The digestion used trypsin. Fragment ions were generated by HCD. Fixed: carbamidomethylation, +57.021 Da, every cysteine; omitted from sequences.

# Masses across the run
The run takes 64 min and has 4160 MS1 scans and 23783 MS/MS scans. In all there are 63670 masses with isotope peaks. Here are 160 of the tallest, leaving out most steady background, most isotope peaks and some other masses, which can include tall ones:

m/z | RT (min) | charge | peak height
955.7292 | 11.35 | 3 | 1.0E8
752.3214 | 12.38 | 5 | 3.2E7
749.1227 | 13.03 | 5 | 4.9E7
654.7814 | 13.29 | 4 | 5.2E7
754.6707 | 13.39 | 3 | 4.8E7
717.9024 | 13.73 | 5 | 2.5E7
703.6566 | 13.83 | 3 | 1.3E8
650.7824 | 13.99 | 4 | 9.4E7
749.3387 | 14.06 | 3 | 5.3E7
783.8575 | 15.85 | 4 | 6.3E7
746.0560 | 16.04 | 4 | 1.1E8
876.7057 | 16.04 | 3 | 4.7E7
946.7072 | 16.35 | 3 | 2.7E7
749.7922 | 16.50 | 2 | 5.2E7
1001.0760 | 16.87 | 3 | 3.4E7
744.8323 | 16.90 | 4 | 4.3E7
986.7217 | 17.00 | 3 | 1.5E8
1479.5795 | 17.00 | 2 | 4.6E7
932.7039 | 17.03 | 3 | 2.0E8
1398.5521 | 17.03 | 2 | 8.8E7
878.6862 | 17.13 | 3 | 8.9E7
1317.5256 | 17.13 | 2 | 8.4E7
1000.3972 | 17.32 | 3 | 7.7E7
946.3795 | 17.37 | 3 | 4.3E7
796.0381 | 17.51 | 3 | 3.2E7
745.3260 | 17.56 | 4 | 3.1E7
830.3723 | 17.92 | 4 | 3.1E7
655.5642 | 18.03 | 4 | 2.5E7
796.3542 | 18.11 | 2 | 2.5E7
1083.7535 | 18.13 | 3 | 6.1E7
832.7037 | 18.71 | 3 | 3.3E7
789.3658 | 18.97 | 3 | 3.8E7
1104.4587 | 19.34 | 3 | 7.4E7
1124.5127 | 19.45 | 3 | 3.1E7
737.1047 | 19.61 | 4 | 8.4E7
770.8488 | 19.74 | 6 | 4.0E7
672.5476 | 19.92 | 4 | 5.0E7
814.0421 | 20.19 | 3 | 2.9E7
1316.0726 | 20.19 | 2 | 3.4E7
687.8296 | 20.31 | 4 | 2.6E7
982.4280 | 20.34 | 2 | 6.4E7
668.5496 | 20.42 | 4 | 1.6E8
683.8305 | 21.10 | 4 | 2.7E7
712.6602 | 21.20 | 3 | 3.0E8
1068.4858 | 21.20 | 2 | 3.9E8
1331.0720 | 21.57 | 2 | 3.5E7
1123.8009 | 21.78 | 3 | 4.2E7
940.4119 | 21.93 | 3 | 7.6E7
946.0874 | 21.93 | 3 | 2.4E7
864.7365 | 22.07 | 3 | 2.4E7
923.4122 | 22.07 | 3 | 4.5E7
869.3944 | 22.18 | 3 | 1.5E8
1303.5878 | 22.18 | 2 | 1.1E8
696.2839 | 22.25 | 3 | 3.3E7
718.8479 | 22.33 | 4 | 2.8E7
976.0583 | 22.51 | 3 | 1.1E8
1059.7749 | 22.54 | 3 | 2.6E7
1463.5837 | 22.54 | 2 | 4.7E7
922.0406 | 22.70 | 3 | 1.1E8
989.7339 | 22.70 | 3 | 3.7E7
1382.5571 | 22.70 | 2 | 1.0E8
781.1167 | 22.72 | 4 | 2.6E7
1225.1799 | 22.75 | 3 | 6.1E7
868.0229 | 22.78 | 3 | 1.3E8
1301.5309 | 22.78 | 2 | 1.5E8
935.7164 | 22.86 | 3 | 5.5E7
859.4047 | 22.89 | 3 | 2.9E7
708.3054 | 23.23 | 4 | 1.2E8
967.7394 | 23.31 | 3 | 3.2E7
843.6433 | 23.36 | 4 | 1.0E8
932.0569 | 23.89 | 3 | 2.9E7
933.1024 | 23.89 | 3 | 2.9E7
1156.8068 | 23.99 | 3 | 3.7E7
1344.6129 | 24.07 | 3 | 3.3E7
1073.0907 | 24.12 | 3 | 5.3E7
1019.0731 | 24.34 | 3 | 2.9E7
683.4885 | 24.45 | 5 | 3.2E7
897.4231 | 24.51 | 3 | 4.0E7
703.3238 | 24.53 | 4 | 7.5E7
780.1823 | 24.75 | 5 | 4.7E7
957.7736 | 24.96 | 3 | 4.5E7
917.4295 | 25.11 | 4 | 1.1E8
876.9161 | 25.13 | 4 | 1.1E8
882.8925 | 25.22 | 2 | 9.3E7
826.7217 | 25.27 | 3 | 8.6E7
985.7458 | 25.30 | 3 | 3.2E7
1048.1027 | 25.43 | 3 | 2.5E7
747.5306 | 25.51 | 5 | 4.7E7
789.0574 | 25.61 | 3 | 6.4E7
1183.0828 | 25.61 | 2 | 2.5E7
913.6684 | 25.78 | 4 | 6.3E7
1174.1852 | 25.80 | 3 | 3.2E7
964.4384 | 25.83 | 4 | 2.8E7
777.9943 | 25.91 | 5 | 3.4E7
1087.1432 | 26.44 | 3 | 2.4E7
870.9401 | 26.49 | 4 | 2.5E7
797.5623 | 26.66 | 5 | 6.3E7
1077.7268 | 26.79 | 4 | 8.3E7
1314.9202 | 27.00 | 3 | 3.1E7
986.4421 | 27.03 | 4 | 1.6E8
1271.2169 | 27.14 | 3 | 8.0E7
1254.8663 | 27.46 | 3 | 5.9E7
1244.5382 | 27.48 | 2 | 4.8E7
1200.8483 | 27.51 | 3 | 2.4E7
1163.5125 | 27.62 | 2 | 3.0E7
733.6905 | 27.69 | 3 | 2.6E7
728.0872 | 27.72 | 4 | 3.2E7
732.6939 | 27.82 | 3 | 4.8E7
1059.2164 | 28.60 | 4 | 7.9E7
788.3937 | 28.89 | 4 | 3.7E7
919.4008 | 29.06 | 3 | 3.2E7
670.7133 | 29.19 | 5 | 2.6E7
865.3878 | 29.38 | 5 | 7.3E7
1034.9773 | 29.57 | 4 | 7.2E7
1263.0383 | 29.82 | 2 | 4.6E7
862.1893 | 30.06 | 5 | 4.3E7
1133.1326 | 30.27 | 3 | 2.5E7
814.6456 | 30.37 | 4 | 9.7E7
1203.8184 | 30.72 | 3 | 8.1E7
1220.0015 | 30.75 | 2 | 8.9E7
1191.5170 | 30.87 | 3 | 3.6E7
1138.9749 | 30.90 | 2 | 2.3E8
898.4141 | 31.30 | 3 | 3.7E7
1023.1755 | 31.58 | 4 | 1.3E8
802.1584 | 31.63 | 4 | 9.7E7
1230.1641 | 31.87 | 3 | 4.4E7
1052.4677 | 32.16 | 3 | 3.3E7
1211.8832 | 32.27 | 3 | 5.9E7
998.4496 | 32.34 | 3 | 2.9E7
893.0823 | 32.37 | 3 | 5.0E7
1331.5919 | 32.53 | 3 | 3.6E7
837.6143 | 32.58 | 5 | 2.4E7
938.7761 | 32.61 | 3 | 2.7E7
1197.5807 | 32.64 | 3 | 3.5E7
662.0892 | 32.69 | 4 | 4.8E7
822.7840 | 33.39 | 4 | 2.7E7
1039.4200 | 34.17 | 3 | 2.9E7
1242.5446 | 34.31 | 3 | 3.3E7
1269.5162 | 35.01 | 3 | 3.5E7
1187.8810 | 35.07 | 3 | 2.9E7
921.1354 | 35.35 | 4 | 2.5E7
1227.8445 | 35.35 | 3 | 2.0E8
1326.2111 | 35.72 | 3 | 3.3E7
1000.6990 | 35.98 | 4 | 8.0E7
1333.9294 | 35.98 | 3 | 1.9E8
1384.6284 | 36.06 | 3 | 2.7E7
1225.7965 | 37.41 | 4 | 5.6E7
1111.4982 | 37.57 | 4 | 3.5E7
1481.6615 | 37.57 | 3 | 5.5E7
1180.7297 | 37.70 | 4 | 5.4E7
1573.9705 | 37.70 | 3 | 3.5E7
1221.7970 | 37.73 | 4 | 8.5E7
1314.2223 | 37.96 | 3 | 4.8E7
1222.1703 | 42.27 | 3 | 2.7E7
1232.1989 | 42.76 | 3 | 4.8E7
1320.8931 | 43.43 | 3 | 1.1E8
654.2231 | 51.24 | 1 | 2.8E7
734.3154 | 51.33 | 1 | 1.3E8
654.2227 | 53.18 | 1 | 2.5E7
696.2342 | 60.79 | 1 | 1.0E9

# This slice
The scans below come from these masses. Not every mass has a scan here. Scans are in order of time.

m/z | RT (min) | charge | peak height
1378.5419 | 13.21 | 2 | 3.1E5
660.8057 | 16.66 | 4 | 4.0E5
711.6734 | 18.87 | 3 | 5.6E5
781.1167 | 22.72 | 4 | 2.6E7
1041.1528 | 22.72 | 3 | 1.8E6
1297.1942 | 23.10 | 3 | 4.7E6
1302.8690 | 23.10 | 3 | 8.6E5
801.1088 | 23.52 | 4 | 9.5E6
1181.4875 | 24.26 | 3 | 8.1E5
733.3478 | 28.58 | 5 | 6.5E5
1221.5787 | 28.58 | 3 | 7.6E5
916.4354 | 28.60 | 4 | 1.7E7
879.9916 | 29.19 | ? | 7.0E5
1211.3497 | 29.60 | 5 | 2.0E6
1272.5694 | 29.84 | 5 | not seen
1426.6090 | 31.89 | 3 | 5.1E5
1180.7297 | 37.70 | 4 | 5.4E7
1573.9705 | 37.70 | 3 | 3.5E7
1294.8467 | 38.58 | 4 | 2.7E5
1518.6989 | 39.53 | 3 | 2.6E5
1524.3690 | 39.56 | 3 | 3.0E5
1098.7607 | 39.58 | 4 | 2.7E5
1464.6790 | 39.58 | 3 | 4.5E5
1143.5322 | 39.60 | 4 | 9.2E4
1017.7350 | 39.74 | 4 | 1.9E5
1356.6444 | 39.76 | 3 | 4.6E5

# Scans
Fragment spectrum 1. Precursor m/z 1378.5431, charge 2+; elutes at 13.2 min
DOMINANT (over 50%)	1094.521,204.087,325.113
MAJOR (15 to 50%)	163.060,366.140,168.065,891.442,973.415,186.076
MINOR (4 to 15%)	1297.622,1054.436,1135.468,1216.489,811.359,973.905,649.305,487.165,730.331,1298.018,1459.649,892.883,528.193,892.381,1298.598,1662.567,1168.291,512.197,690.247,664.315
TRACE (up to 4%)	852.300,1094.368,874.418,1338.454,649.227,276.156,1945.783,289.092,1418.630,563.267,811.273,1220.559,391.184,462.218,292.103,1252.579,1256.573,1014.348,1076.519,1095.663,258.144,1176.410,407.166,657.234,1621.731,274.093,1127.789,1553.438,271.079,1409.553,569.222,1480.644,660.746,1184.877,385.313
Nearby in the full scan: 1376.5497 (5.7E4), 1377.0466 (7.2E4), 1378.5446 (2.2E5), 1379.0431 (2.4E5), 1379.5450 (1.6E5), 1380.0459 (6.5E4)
Marked peaks: 276.156 y2, 391.184 y3, 462.218 y4, 563.267 y5, 664.315 y6, 258.144 y2-H2O, 168.065 oxonium HexNAc-2H2O, 186.076 oxonium HexNAc-H2O, 204.087 oxonium HexNAc, 366.140 oxonium HexHexNAc, 528.193 oxonium Hex2HexNAc, 649.305 Y2^2+, 730.331 Y3^2+, 811.359 Y4^2+, 891.442 Y0, 892.381 Y5^2+, 1094.521 Y1, 1459.649 Y3, 892.883 Y5^2+ isotope
Proposed sequence: INTTADEK carrying about 1865 Da of N-glycan of unsettled composition
Posterior probability: 90%

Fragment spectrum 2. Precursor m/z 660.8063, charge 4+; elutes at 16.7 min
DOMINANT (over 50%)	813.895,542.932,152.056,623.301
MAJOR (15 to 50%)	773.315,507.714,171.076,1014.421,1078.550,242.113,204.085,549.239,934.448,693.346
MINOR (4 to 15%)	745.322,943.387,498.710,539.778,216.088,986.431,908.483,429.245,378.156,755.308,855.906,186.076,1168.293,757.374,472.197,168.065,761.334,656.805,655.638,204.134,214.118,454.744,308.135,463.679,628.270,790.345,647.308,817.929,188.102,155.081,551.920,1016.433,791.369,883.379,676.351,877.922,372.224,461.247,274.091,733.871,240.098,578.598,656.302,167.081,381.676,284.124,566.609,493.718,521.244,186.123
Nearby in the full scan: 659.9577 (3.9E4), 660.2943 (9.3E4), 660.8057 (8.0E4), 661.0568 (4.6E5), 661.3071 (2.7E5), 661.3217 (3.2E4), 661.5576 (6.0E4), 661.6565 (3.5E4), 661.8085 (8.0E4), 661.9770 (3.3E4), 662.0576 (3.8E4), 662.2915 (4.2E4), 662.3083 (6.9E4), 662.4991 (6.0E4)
Marked peaks: 204.134 y2, 372.224 y4, 429.245 y5, 908.483 y10, 454.744 y10^2+, 1078.550 y12, 539.778 y12^2+, 693.346 y15^2+, 757.374 y17^2+, 813.895 y18^2+, 542.932 y18^3+, 566.609 y19^3+, 877.922 y20^2+, 934.448 y21^2+, 623.301 y21^3+, 773.315 b8, 943.387 b10, 472.197 b10^2+, 1014.421 b11, 507.714 b11^2+, 628.270 b14^2+, 186.123 y2-H2O, 755.308 b8-H2O, 378.156 b8-H2O^2+, 463.679 b10-NH3^2+, 498.710 b11-H2O^2+, 745.322 a8, 986.431 a11, 656.302 p-H2O^4+, 155.081 GP internal, 171.076 P[Oxidation]G internal, 242.113 P[Oxidation]GA internal, 284.124 P[Oxidation]GP[Oxidation] internal, 308.135 P[Oxidation]GH internal, 549.239 P[Oxidation]GAP[Oxidation]GH internal
Proposed sequence: GDRGENGSP[Oxidation]GAP[Oxidation]GAP[Oxidation]GHP[Oxidation]GP[Oxidation]P[Oxidation]GPVGPAGK
Posterior probability: 20%
Close rivals: GDRGENGSP[Oxidation]GAP[Oxidation]GAP[Oxidation]GHP[Oxidation]GPP[Oxidation]GP[Oxidation]VGPAGK - 20%; anything else - 60%

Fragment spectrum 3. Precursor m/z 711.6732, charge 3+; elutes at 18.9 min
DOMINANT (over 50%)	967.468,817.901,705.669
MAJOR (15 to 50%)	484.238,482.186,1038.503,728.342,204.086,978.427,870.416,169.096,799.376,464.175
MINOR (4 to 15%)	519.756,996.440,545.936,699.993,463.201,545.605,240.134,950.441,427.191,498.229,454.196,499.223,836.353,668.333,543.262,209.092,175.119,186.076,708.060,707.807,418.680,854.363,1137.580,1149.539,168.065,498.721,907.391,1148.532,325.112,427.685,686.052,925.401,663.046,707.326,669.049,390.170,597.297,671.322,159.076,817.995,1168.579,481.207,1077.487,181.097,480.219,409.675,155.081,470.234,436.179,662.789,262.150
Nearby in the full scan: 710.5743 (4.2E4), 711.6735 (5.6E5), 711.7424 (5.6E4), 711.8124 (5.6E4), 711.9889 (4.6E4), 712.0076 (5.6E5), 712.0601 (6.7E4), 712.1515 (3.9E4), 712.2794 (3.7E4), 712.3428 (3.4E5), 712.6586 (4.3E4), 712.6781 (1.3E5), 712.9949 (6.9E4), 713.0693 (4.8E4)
Marked peaks: 175.119 y1, 262.150 y2, 543.262 y5, 671.322 y6, 728.342 y7, 799.376 y8, 870.416 y9, 967.468 y10, 484.238 y10^2+, 1038.503 y11, 519.756 y11^2+, 1137.580 y12, 817.901 y19^2+, 854.363 b10, 925.401 b11, 996.440 b12, 950.441 y10-NH3, 209.092 b2-NH3, 481.207 b5-H2O, 482.186 b5-NH3, 836.353 b10-H2O, 907.391 b11-H2O, 978.427 b12-H2O, 1077.487 b13-H2O, 1148.532 b14-H2O, 705.669 p-H2O^3+, 155.081 PG internal, 159.076 GT internal, 169.096 AP internal, 240.134 APA internal, 427.191 PGGSGA internal, 1149.539 b14-H2O isotope
Proposed sequence: QPDGTPGGSGAAVAPAAGQGSHSR
Posterior probability: 99%

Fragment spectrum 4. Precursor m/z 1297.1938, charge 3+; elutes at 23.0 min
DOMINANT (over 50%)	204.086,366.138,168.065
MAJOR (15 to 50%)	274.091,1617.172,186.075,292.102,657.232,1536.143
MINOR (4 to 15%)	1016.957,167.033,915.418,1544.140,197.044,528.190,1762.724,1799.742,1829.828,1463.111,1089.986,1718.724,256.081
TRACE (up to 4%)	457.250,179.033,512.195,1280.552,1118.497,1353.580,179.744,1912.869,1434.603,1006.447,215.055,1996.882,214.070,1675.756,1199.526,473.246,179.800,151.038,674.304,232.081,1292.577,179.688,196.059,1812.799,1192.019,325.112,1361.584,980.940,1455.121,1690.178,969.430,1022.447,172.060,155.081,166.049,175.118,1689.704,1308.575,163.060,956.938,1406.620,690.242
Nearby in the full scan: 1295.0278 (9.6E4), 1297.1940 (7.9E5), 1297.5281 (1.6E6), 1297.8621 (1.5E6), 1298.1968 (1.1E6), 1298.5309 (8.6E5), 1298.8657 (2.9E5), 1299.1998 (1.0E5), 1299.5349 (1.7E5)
Marked peaks: no assignments
Proposed sequence: unassigned

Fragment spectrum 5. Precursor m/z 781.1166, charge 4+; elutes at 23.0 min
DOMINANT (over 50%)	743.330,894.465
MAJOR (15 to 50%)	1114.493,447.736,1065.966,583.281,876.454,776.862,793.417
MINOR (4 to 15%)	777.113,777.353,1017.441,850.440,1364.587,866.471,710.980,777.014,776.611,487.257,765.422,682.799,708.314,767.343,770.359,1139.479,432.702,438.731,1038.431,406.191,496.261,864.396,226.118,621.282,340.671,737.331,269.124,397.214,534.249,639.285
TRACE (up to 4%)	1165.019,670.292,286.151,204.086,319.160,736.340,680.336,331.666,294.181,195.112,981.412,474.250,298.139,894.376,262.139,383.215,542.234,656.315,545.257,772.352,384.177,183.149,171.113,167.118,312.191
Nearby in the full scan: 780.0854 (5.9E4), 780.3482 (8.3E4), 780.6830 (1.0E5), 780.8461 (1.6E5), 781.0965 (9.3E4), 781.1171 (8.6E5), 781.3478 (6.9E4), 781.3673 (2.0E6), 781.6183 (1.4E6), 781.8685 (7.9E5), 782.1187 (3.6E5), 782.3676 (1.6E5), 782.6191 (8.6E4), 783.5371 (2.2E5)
Marked peaks: 262.139 y2, 319.160 y3, 406.191 y4, 534.249 y6, 621.282 y7, 708.314 y8, 894.376 y10, 981.412 y11, 1038.431 y12, 1139.479 y13, 1364.587 y15, 682.799 y15^2+, 1017.441 y21^2+, 1065.966 y22^2+, 710.980 y22^3+, 1114.493 y23^2+, 743.330 y23^3+, 1165.019 y24^2+, 777.014 y24^3+, 286.151 b2, 583.281 b5, 680.336 b6, 340.671 b6^2+, 793.417 b7, 397.214 b7^2+, 894.465 b8, 447.736 b8^2+, 496.261 b9^2+, 269.124 b2-NH3, 331.666 b6-H2O^2+, 876.454 b8-H2O, 438.731 b8-H2O^2+, 487.257 b9-H2O^2+, 765.422 a7, 866.471 a8, 776.611 p-H2O^4+, 776.862 p-NH3^4+, 167.118 PP-CO internal, 195.112 PP internal, 226.118 QP internal, 294.181 PLT-H2O internal, 298.139 PAE internal, 312.191 PLT internal, 542.234 PSYGH internal, 639.285 PPSYGH internal, 670.292 PSYGHQ internal, 777.113 p-NH3^4+ isotope, 777.353 y24^3+ isotope
Proposed sequence: ERPAEPLTPPPSYGHQPQTGSGESSGASGDK
Posterior probability: 99%

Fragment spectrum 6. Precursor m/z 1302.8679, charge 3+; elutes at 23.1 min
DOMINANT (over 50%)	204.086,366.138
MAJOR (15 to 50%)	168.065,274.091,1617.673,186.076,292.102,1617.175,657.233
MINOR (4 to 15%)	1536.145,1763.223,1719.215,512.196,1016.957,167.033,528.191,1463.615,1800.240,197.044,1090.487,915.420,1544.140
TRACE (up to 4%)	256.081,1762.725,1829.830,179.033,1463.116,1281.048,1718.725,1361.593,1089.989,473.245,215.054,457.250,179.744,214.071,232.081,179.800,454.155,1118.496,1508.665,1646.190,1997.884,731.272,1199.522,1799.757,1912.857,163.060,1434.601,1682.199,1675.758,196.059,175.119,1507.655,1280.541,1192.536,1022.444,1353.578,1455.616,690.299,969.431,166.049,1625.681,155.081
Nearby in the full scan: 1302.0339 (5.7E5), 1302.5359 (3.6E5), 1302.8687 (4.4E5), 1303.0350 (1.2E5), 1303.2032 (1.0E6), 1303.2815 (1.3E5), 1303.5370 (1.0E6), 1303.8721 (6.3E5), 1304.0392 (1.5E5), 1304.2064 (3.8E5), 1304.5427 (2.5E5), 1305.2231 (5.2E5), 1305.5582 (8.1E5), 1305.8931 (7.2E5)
Marked peaks: no assignments
Proposed sequence: unidentified

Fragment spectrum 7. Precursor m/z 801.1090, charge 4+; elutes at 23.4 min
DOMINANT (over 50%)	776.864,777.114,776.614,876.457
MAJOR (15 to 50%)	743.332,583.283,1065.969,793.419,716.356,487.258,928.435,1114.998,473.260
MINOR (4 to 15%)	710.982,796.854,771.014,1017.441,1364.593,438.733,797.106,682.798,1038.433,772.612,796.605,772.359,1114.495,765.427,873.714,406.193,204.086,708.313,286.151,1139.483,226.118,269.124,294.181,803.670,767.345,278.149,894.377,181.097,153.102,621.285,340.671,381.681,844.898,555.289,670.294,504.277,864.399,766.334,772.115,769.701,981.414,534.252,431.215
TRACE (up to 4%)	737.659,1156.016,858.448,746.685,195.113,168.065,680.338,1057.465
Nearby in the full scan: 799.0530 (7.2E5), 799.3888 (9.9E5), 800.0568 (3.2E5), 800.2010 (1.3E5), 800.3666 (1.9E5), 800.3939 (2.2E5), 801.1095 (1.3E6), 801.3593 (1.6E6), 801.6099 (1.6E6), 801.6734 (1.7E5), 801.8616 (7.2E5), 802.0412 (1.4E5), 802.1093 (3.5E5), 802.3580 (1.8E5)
Relative to scan 5, the neutral mass is about 79.97 Da heavier. The peaks in common include that scan's y13, y15, y15^2+, y21^2+, y22^2+, y22^3+, y23^2+ and y23^3+. Shifted by that mass, divided by the ion's charge: scan 5's y24^3+ to 803.670.
Marked peaks: 406.193 y4, 534.252 y6, 621.285 y7, 708.313 y8, 894.377 y10, 981.414 y11, 1038.433 y12, 1139.483 y13, 1364.593 y15, 682.798 y15^2+, 1017.441 y21^2+, 1065.969 y22^2+, 710.982 y22^3+, 1114.495 y23^2+, 743.332 y23^3+, 803.670 y24^3+, 873.714 y26^3+, 286.151 b2, 583.283 b5, 680.338 b6, 340.671 b6^2+, 793.419 b7, 1057.465 y22-NH3^2+, 1156.016 y24-H3PO4^2+, 269.124 b2-NH3, 876.457 b8-H3PO4, 438.733 b8-H3PO4^2+, 487.258 b9-H3PO4^2+, 555.289 a5, 765.427 a7, 776.614 p-H3PO4^4+, 796.605 p-H2O^4+, 796.854 p-NH3^4+, 195.113 PP internal, 226.118 QP internal, 670.294 PSYGHQ internal, 776.864 p-H3PO4^4+ isotope, 777.114 p-H3PO4^4+ 2nd isotope, 797.106 p-NH3^4+ isotope, 1114.998 y23^2+ isotope
Proposed sequence: ERPAEPLT[Phospho]PPPSYGHQPQTGSGESSGASGDK
Posterior probability: 99%

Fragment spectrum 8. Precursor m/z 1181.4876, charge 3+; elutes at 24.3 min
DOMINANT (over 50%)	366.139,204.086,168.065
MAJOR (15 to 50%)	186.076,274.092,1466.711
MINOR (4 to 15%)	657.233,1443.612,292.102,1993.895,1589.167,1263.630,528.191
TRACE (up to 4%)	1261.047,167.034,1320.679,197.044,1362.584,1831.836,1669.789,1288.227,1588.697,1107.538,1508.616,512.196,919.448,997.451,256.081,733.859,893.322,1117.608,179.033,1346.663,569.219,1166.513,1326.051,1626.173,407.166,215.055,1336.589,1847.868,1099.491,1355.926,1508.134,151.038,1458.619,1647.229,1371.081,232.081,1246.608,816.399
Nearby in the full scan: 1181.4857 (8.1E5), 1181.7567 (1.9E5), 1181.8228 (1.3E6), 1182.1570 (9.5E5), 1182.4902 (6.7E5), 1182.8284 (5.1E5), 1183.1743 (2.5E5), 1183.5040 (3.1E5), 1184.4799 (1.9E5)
Marked peaks: no assignments
Proposed sequence: not identified

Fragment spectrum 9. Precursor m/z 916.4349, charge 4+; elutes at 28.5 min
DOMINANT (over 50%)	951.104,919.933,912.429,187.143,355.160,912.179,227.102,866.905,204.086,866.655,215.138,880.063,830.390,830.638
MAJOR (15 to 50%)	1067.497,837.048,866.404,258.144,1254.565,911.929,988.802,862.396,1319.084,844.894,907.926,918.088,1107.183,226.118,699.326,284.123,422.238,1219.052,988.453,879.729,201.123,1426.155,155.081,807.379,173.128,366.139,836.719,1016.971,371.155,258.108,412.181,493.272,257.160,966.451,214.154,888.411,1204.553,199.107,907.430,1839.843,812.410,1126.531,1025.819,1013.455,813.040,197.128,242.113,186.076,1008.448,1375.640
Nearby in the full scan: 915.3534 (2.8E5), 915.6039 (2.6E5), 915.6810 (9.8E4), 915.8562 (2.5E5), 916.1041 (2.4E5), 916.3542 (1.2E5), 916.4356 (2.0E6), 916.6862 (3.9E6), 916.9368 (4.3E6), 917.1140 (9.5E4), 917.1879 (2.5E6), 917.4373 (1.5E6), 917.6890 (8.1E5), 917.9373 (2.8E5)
Marked peaks: 422.238 y3, 493.272 y4, 966.451 y8, 1067.497 y9, 1204.553 y10, 807.379 y14^2+, 919.933 y17^2+, 988.453 y18^2+, 1016.971 y19^2+, 1219.052 y23^2+, 813.040 y23^3+, 1254.565 y24^2+, 836.719 y24^3+, 1319.084 y25^2+, 879.729 y25^3+, 1375.640 y26^2+, 1426.155 y27^2+, 951.104 y27^3+, 988.802 y28^3+, 866.404 y33^4+, 201.123 b2, 699.326 b7, 812.410 b8, 257.160 y2-H2O, 258.144 y2-NH3, 862.396 y16-H2O^2+, 1008.448 y19-NH3^2+, 173.128 a2, 911.929 p-H2O^4+, 912.179 p-NH3^4+, 155.081 GP internal, 187.143 IT-CO internal, 197.128 IT-H2O internal, 199.107 PE-CO internal, 215.138 IT internal, 226.118 PQ internal, 227.102 PE internal, 242.113 SGP internal, 258.108 EQ internal, 284.123 GPE internal, 355.160 PEQ internal, 371.155 SGPE internal, 412.181 GPEQ internal, 837.048 y24^3+ isotope, 866.655 y33^4+ isotope, 866.905 y33^4+ 2nd isotope, 880.063 y25^3+ isotope, 912.429 p-NH3^4+ isotope
Proposed sequence: LSSGPEQITLEASSTEGHPGAPSPQHTDQTEAFQK
Posterior probability: 90%

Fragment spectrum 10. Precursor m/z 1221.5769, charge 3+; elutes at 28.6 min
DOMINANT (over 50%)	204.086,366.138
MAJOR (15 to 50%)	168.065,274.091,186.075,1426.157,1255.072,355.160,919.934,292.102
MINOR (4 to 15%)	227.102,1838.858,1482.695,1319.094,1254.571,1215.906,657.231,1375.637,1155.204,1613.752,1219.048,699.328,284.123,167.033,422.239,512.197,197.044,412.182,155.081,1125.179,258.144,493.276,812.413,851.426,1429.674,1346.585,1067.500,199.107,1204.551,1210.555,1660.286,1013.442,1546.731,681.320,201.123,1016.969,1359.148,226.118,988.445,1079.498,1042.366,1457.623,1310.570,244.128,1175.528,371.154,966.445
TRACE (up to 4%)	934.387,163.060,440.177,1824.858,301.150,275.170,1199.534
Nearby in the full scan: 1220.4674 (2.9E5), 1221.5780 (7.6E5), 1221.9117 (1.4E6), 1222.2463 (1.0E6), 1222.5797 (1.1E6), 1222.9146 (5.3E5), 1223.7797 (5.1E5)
Same neutral mass as scan 9, in a different charge state and at about the same time. Recurring here: that scan's y10, y17^2+, y19^2+, y23^2+, y24^2+, y25^2+, y26^2+ and y27^2+.
Marked peaks: 275.170 y2, 422.239 y3, 493.276 y4, 851.426 y7, 966.445 y8, 1067.500 y9, 1204.551 y10, 1429.674 y12, 1613.752 y14, 1838.858 y17, 919.934 y17^2+, 1016.969 y19^2+, 1175.528 y22^2+, 1219.048 y23^2+, 1254.571 y24^2+, 1319.094 y25^2+, 1375.637 y26^2+, 1426.157 y27^2+, 1482.695 y28^2+, 1546.731 y29^2+, 201.123 b2, 699.328 b7, 812.413 b8, 1824.858 b18, 258.144 y2-NH3, 1210.555 y23-NH3^2+, 1310.570 y25-NH3^2+, 681.320 b7-H2O, 1215.906 p-NH3^3+, 226.118 PGA internal, 284.123 GPE internal, 355.160 PEQ internal, 371.154 SGPE internal, 412.182 GPEQ internal, 1255.072 y24^2+ isotope
Proposed sequence: LSSGPEQITLEASSTEGHPGAPSPQHTDQTEAFQK
Posterior probability: 99%

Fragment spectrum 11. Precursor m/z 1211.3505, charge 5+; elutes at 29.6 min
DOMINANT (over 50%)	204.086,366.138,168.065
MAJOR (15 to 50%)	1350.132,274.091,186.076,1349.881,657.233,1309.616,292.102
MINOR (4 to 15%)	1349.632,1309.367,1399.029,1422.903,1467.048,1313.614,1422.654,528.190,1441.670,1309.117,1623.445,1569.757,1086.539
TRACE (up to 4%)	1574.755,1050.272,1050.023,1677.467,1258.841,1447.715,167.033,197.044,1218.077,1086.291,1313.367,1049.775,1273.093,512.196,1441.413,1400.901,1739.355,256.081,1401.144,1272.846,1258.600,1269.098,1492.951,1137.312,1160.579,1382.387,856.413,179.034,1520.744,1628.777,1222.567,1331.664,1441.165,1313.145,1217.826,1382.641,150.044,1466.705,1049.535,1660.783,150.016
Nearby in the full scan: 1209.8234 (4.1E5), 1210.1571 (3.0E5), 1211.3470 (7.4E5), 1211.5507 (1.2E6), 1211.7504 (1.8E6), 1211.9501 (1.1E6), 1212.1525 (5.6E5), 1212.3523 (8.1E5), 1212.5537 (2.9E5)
Marked peaks: no assignments
Proposed sequence: no peptide assigned

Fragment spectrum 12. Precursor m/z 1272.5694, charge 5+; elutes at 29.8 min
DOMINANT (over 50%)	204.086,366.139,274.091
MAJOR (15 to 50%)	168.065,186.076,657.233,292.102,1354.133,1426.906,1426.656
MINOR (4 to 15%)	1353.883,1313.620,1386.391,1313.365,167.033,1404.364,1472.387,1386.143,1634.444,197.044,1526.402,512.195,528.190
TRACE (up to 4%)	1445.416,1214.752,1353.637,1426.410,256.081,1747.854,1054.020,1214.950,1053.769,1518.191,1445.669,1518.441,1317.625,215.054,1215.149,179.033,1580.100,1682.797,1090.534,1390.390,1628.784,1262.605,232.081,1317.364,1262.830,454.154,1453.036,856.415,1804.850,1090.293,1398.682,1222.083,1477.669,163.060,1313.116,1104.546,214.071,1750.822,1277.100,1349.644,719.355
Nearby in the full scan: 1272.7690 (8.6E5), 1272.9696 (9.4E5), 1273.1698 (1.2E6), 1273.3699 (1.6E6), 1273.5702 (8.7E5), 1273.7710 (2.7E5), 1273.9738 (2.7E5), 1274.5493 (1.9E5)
Marked peaks: no assignments
Proposed sequence: unknown

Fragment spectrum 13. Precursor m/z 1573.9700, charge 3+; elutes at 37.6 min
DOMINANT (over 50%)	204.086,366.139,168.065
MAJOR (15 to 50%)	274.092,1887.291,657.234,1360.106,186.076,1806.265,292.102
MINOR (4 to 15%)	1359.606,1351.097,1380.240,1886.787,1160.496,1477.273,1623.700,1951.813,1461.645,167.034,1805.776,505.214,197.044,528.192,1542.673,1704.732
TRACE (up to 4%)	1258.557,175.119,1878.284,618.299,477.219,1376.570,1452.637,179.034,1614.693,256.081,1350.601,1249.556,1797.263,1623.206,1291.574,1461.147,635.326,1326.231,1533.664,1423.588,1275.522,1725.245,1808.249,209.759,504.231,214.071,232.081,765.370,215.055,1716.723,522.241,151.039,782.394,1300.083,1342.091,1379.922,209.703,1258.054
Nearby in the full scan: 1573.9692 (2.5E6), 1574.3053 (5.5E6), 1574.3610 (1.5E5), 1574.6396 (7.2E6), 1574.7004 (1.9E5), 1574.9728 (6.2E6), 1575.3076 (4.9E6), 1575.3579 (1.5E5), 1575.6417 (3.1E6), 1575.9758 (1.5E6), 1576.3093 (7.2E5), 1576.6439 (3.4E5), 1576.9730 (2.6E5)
Marked peaks: 175.119 y1, 1160.496 y9, 1275.522 y10, 1376.570 y11, 522.241 b4, 635.326 b5, 782.394 b6, 1716.723 y15-NH3, 504.231 b4-H2O, 505.214 b4-NH3, 618.299 b5-NH3, 765.370 b6-NH3, 168.065 oxonium HexNAc-2H2O, 186.076 oxonium HexNAc-H2O, 204.086 oxonium HexNAc, 274.092 oxonium NeuAc-H2O, 292.102 oxonium NeuAc, 366.139 oxonium HexHexNAc, 528.192 oxonium Hex2HexNAc, 657.234 oxonium HexHexNAcNeuAc, 1258.054 Y0^2+, 1359.606 Y1^2+, 1461.147 Y2^2+, 1623.206 Y4^2+, 1258.557 Y0^2+ isotope, 1360.106 Y1^2+ isotope, 1461.645 Y2^2+ isotope, 1623.700 Y4^2+ isotope
Proposed sequence: QQQHLFGSNVTDCSGNFCLFR with an N-glycan of composition HexNAc4Hex5NeuAc2 (+2204.772 Da) (unlocalised)
Posterior probability: 90%

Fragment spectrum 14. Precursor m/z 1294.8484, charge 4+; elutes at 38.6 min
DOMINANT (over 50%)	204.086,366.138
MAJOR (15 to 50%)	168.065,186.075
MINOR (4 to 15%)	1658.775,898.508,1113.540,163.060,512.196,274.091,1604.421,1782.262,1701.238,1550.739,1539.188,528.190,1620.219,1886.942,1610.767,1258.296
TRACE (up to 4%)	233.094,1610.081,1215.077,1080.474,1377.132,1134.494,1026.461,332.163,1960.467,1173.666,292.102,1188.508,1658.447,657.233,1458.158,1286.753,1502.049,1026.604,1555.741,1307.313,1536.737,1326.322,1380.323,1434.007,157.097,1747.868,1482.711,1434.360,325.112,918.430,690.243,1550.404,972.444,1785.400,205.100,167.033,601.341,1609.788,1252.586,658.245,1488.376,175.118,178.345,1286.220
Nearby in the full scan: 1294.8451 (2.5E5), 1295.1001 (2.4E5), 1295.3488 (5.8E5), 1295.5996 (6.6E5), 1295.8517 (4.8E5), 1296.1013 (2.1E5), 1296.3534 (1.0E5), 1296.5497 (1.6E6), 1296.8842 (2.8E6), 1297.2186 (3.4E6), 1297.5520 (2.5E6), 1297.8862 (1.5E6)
Marked peaks: 175.118 y1, 601.341 y5, 898.508 y8, 1026.604 y9, 1173.666 y10, 1286.753 y11, 1747.868 y32-H2O^2+, 168.065 oxonium HexNAc-2H2O, 186.075 oxonium HexNAc-H2O, 204.086 oxonium HexNAc, 366.138 oxonium HexHexNAc, 512.196 oxonium HexHexNAcFuc, 528.190 oxonium Hex2HexNAc, 1258.296 Y1^3+, 1434.007 Y4^3+, 1785.400 Y0^2+, 1886.942 Y1^2+
Proposed sequence: GEDDSGPPPSTVINQNETFANIIFKPTVVQQAR with an N-glycan of about 1607 Da, composition not settled
Posterior probability: 90%

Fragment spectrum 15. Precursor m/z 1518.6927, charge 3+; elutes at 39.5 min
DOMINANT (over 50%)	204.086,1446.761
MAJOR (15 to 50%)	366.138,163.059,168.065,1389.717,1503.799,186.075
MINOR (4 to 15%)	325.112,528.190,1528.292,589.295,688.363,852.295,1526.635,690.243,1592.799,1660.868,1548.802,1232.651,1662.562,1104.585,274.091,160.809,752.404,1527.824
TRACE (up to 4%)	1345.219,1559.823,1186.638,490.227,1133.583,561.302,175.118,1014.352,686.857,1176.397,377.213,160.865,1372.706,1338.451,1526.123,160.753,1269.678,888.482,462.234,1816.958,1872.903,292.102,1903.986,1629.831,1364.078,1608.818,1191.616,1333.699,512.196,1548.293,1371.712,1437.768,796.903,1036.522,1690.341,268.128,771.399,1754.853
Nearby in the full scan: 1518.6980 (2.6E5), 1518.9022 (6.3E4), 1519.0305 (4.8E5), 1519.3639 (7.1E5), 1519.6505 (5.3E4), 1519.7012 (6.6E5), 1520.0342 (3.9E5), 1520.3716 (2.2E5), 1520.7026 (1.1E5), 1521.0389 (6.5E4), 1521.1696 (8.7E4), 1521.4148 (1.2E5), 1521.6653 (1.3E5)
Marked peaks: 175.118 y1, 377.213 y3, 1186.638 y11, 589.295 b6, 688.363 b7, 888.482 b9, 1133.583 b12, 1232.651 b13, 1333.699 b14, 1503.799 b16, 1372.706 b15-H2O, 561.302 a6, 168.065 oxonium HexNAc-2H2O, 186.075 oxonium HexNAc-H2O, 204.086 oxonium HexNAc, 366.138 oxonium HexHexNAc, 528.190 oxonium Hex2HexNAc, 1345.219 Y0^2+, 1446.761 Y1^2+, 1548.293 Y2^2+, 490.227 PTSGF internal, 1548.802 Y2^2+ isotope
Proposed sequence: VPTSGFVSLTSGVTGIPTSPVTNLTTR carrying about 1865 Da of N-glycan of unsettled composition
Posterior probability: 90%

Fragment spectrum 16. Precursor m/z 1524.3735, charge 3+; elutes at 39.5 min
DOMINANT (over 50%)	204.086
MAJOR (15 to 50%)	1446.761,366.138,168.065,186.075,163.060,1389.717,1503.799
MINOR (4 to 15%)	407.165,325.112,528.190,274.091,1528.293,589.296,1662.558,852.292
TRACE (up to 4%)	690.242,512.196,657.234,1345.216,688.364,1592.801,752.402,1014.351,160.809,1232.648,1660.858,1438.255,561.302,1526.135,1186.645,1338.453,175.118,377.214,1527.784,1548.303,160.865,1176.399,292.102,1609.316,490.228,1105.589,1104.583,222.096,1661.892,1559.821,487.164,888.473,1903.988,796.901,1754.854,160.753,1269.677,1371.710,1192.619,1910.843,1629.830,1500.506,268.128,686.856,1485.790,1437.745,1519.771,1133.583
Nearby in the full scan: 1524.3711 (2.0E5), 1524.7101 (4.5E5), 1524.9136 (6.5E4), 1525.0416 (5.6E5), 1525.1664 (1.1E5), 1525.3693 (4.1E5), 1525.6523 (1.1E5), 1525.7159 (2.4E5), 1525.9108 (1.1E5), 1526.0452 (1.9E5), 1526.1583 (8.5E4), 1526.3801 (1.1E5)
Marked peaks: 175.118 y1, 377.214 y3, 1186.645 y11, 589.296 b6, 688.364 b7, 888.473 b9, 1133.583 b12, 1232.648 b13, 1503.799 b16, 1485.790 b16-H2O, 561.302 a6, 1105.589 a12, 168.065 oxonium HexNAc-2H2O, 186.075 oxonium HexNAc-H2O, 204.086 oxonium HexNAc, 274.091 oxonium NeuAc-H2O, 292.102 oxonium NeuAc, 366.138 oxonium HexHexNAc, 512.196 oxonium HexHexNAcFuc, 528.190 oxonium Hex2HexNAc, 657.234 oxonium HexHexNAcNeuAc, 1345.216 Y0^2+, 1446.761 Y1^2+, 1548.303 Y2^2+, 490.228 PTSGF internal
Proposed sequence: VPTSGFVSLTSGVTGIPTSPVTNLTTR with an N-glycan of about 1882 Da, composition not settled
Posterior probability: 90%

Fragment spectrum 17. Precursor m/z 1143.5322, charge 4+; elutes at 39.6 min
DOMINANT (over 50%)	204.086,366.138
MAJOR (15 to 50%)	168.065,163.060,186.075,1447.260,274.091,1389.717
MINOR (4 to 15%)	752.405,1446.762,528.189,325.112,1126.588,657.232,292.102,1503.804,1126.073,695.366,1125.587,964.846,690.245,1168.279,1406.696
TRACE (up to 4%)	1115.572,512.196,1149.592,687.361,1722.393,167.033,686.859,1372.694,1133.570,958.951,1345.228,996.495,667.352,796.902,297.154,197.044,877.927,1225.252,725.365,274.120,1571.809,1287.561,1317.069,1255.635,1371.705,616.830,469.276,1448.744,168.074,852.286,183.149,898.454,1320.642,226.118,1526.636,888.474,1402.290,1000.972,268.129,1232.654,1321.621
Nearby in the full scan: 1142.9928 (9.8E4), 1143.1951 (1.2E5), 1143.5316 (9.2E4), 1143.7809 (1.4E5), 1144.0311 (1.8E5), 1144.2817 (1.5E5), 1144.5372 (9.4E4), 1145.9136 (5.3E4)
Marked peaks: no assignments
Proposed sequence: no peptide assigned

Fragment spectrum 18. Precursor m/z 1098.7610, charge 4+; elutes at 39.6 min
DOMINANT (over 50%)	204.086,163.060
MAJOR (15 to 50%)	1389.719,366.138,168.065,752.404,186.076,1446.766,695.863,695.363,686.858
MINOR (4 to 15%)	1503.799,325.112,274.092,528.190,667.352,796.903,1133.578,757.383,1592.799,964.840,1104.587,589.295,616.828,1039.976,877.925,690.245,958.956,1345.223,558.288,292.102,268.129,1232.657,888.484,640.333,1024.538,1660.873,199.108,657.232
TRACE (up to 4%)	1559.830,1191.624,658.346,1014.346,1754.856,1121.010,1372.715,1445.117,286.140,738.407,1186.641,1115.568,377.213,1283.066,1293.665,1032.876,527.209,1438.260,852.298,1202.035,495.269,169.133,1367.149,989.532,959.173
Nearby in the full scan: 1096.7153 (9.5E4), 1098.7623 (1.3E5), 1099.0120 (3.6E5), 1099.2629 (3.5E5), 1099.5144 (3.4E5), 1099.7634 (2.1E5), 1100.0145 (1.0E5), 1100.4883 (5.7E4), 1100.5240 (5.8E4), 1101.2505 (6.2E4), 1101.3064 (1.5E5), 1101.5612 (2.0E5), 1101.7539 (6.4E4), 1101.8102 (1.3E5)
Marked peaks: 377.213 y3, 1186.641 y11, 589.295 b6, 888.484 b9, 989.532 b10, 1133.578 b12, 1232.657 b13, 1503.799 b16, 757.383 b8-H2O, 1115.568 b12-H2O, 1372.715 b15-H2O, 169.133 a2, 168.065 oxonium HexNAc-2H2O, 186.076 oxonium HexNAc-H2O, 204.086 oxonium HexNAc, 366.138 oxonium HexHexNAc, 528.190 oxonium Hex2HexNAc, 964.840 Y1^3+, 1345.223 Y0^2+, 1446.766 Y1^2+, 199.108 PT internal, 268.129 PTS-H2O internal, 286.140 PTS internal
Proposed sequence: VPTSGFVSLTSGVTGIPTSPVTNLTTR with an N-glycan of about 1703 Da, composition not settled
Posterior probability: 90%

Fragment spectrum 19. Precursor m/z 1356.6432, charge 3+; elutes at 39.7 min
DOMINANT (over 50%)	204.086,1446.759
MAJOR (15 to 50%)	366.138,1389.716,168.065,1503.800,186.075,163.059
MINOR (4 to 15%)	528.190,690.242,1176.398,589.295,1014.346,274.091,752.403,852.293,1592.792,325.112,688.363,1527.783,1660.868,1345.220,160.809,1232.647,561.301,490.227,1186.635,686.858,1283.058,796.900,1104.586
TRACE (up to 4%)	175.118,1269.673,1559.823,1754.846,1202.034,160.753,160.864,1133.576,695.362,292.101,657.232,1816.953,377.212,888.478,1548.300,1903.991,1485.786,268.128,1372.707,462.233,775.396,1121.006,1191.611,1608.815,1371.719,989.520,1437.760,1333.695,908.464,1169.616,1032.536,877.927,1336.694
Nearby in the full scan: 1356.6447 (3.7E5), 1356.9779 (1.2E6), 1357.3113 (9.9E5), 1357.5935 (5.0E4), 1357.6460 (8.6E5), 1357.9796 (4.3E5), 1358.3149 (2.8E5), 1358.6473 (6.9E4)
Marked peaks: 175.118 y1, 377.212 y3, 1186.635 y11, 589.295 b6, 688.363 b7, 775.396 b8, 888.478 b9, 989.520 b10, 1133.576 b12, 1232.647 b13, 1333.695 b14, 1503.800 b16, 1169.616 y11-NH3, 1372.707 b15-H2O, 1485.786 b16-H2O, 561.301 a6, 168.065 oxonium HexNAc-2H2O, 186.075 oxonium HexNAc-H2O, 204.086 oxonium HexNAc, 366.138 oxonium HexHexNAc, 528.190 oxonium Hex2HexNAc, 1032.536 Y2^3+, 1345.220 Y0^2+, 1446.759 Y1^2+, 1548.300 Y2^2+, 490.227 PTSGF internal
Proposed sequence: VPTSGFVSLTSGVTGIPTSPVTNLTTR plus an N-glycan near 1378 Da; its composition is open
Posterior probability: 90%

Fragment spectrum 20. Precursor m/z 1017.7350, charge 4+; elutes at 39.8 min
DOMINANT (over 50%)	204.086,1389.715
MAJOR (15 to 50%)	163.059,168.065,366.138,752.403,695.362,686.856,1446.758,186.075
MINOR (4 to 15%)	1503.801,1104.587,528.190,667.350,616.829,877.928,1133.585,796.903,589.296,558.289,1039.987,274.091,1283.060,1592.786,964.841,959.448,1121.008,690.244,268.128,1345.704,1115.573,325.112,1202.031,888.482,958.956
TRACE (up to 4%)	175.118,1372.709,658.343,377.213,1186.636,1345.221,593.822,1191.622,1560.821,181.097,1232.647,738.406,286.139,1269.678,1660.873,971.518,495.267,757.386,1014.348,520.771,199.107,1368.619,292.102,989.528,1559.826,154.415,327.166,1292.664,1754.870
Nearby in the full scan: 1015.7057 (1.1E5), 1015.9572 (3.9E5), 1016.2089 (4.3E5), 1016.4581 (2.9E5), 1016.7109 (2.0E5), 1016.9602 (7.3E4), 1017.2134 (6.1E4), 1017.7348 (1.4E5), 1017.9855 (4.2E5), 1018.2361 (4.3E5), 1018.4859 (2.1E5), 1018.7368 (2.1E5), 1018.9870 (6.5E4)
Marked peaks: 175.118 y1, 377.213 y3, 1186.636 y11, 593.822 y11^2+, 589.296 b6, 888.482 b9, 989.528 b10, 1133.585 b12, 1232.647 b13, 1503.801 b16, 757.386 b8-H2O, 971.518 b10-H2O, 1115.573 b12-H2O, 1372.709 b15-H2O, 168.065 oxonium HexNAc-2H2O, 186.075 oxonium HexNAc-H2O, 204.086 oxonium HexNAc, 366.138 oxonium HexHexNAc, 528.190 oxonium Hex2HexNAc, 964.841 Y1^3+, 1345.221 Y0^2+, 1446.758 Y1^2+, 181.097 PT-H2O internal, 199.107 PT internal, 268.128 PTS-H2O internal, 286.139 PTS internal
Proposed sequence: VPTSGFVSLTSGVTGIPTSPVTNLTTR with an N-glycan of about 1378 Da, composition not settled
Posterior probability: 90%

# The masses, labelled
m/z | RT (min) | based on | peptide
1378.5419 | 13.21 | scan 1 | INTTADEK carrying about 1865 Da of N-glycan of unsettled composition
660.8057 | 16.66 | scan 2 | GDRGENGSP[Oxidation]GAP[Oxidation]GAP[Oxidation]GHP[Oxidation]GP[Oxidation]P[Oxidation]GPVGPAGK (only a guess)
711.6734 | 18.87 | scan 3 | QPDGTPGGSGAAVAPAAGQGSHSR
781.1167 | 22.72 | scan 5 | ERPAEPLTPPPSYGHQPQTGSGESSGASGDK
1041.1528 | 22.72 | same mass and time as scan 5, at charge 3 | ERPAEPLTPPPSYGHQPQTGSGESSGASGDK
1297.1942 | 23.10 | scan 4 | unknown
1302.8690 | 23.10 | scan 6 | unknown
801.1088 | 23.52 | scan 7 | ERPAEPLT[Phospho]PPPSYGHQPQTGSGESSGASGDK
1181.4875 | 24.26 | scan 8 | unknown
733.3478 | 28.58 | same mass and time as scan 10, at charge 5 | LSSGPEQITLEASSTEGHPGAPSPQHTDQTEAFQK
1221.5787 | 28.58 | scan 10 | LSSGPEQITLEASSTEGHPGAPSPQHTDQTEAFQK
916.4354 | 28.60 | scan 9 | LSSGPEQITLEASSTEGHPGAPSPQHTDQTEAFQK
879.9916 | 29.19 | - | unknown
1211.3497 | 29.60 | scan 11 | unknown
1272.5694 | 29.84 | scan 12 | unknown
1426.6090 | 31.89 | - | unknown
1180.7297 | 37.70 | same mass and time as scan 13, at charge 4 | QQQHLFGSNVTDCSGNFCLFR with an N-glycan of composition HexNAc4Hex5NeuAc2 (+2204.772 Da) (unlocalised)
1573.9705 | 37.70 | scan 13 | QQQHLFGSNVTDCSGNFCLFR plus an N-glycan of composition HexNAc4Hex5NeuAc2 (+2204.772 Da), site not determined
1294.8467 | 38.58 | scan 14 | GEDDSGPPPSTVINQNETFANIIFKPTVVQQAR with an N-glycan of about 1607 Da, composition not settled
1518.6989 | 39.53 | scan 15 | VPTSGFVSLTSGVTGIPTSPVTNLTTR plus an N-glycan near 1865 Da; its composition is open
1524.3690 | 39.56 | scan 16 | VPTSGFVSLTSGVTGIPTSPVTNLTTR, glycosylated (about 1882 Da of glycan, composition uncertain)
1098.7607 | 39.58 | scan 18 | VPTSGFVSLTSGVTGIPTSPVTNLTTR plus an N-glycan near 1703 Da; its composition is open
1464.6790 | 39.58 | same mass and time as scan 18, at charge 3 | VPTSGFVSLTSGVTGIPTSPVTNLTTR carrying about 1703 Da of N-glycan of unsettled composition
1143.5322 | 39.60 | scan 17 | unknown
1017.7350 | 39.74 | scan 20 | VPTSGFVSLTSGVTGIPTSPVTNLTTR carrying about 1378 Da of N-glycan of unsettled composition
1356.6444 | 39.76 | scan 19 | VPTSGFVSLTSGVTGIPTSPVTNLTTR with an N-glycan of about 1378 Da, composition not settled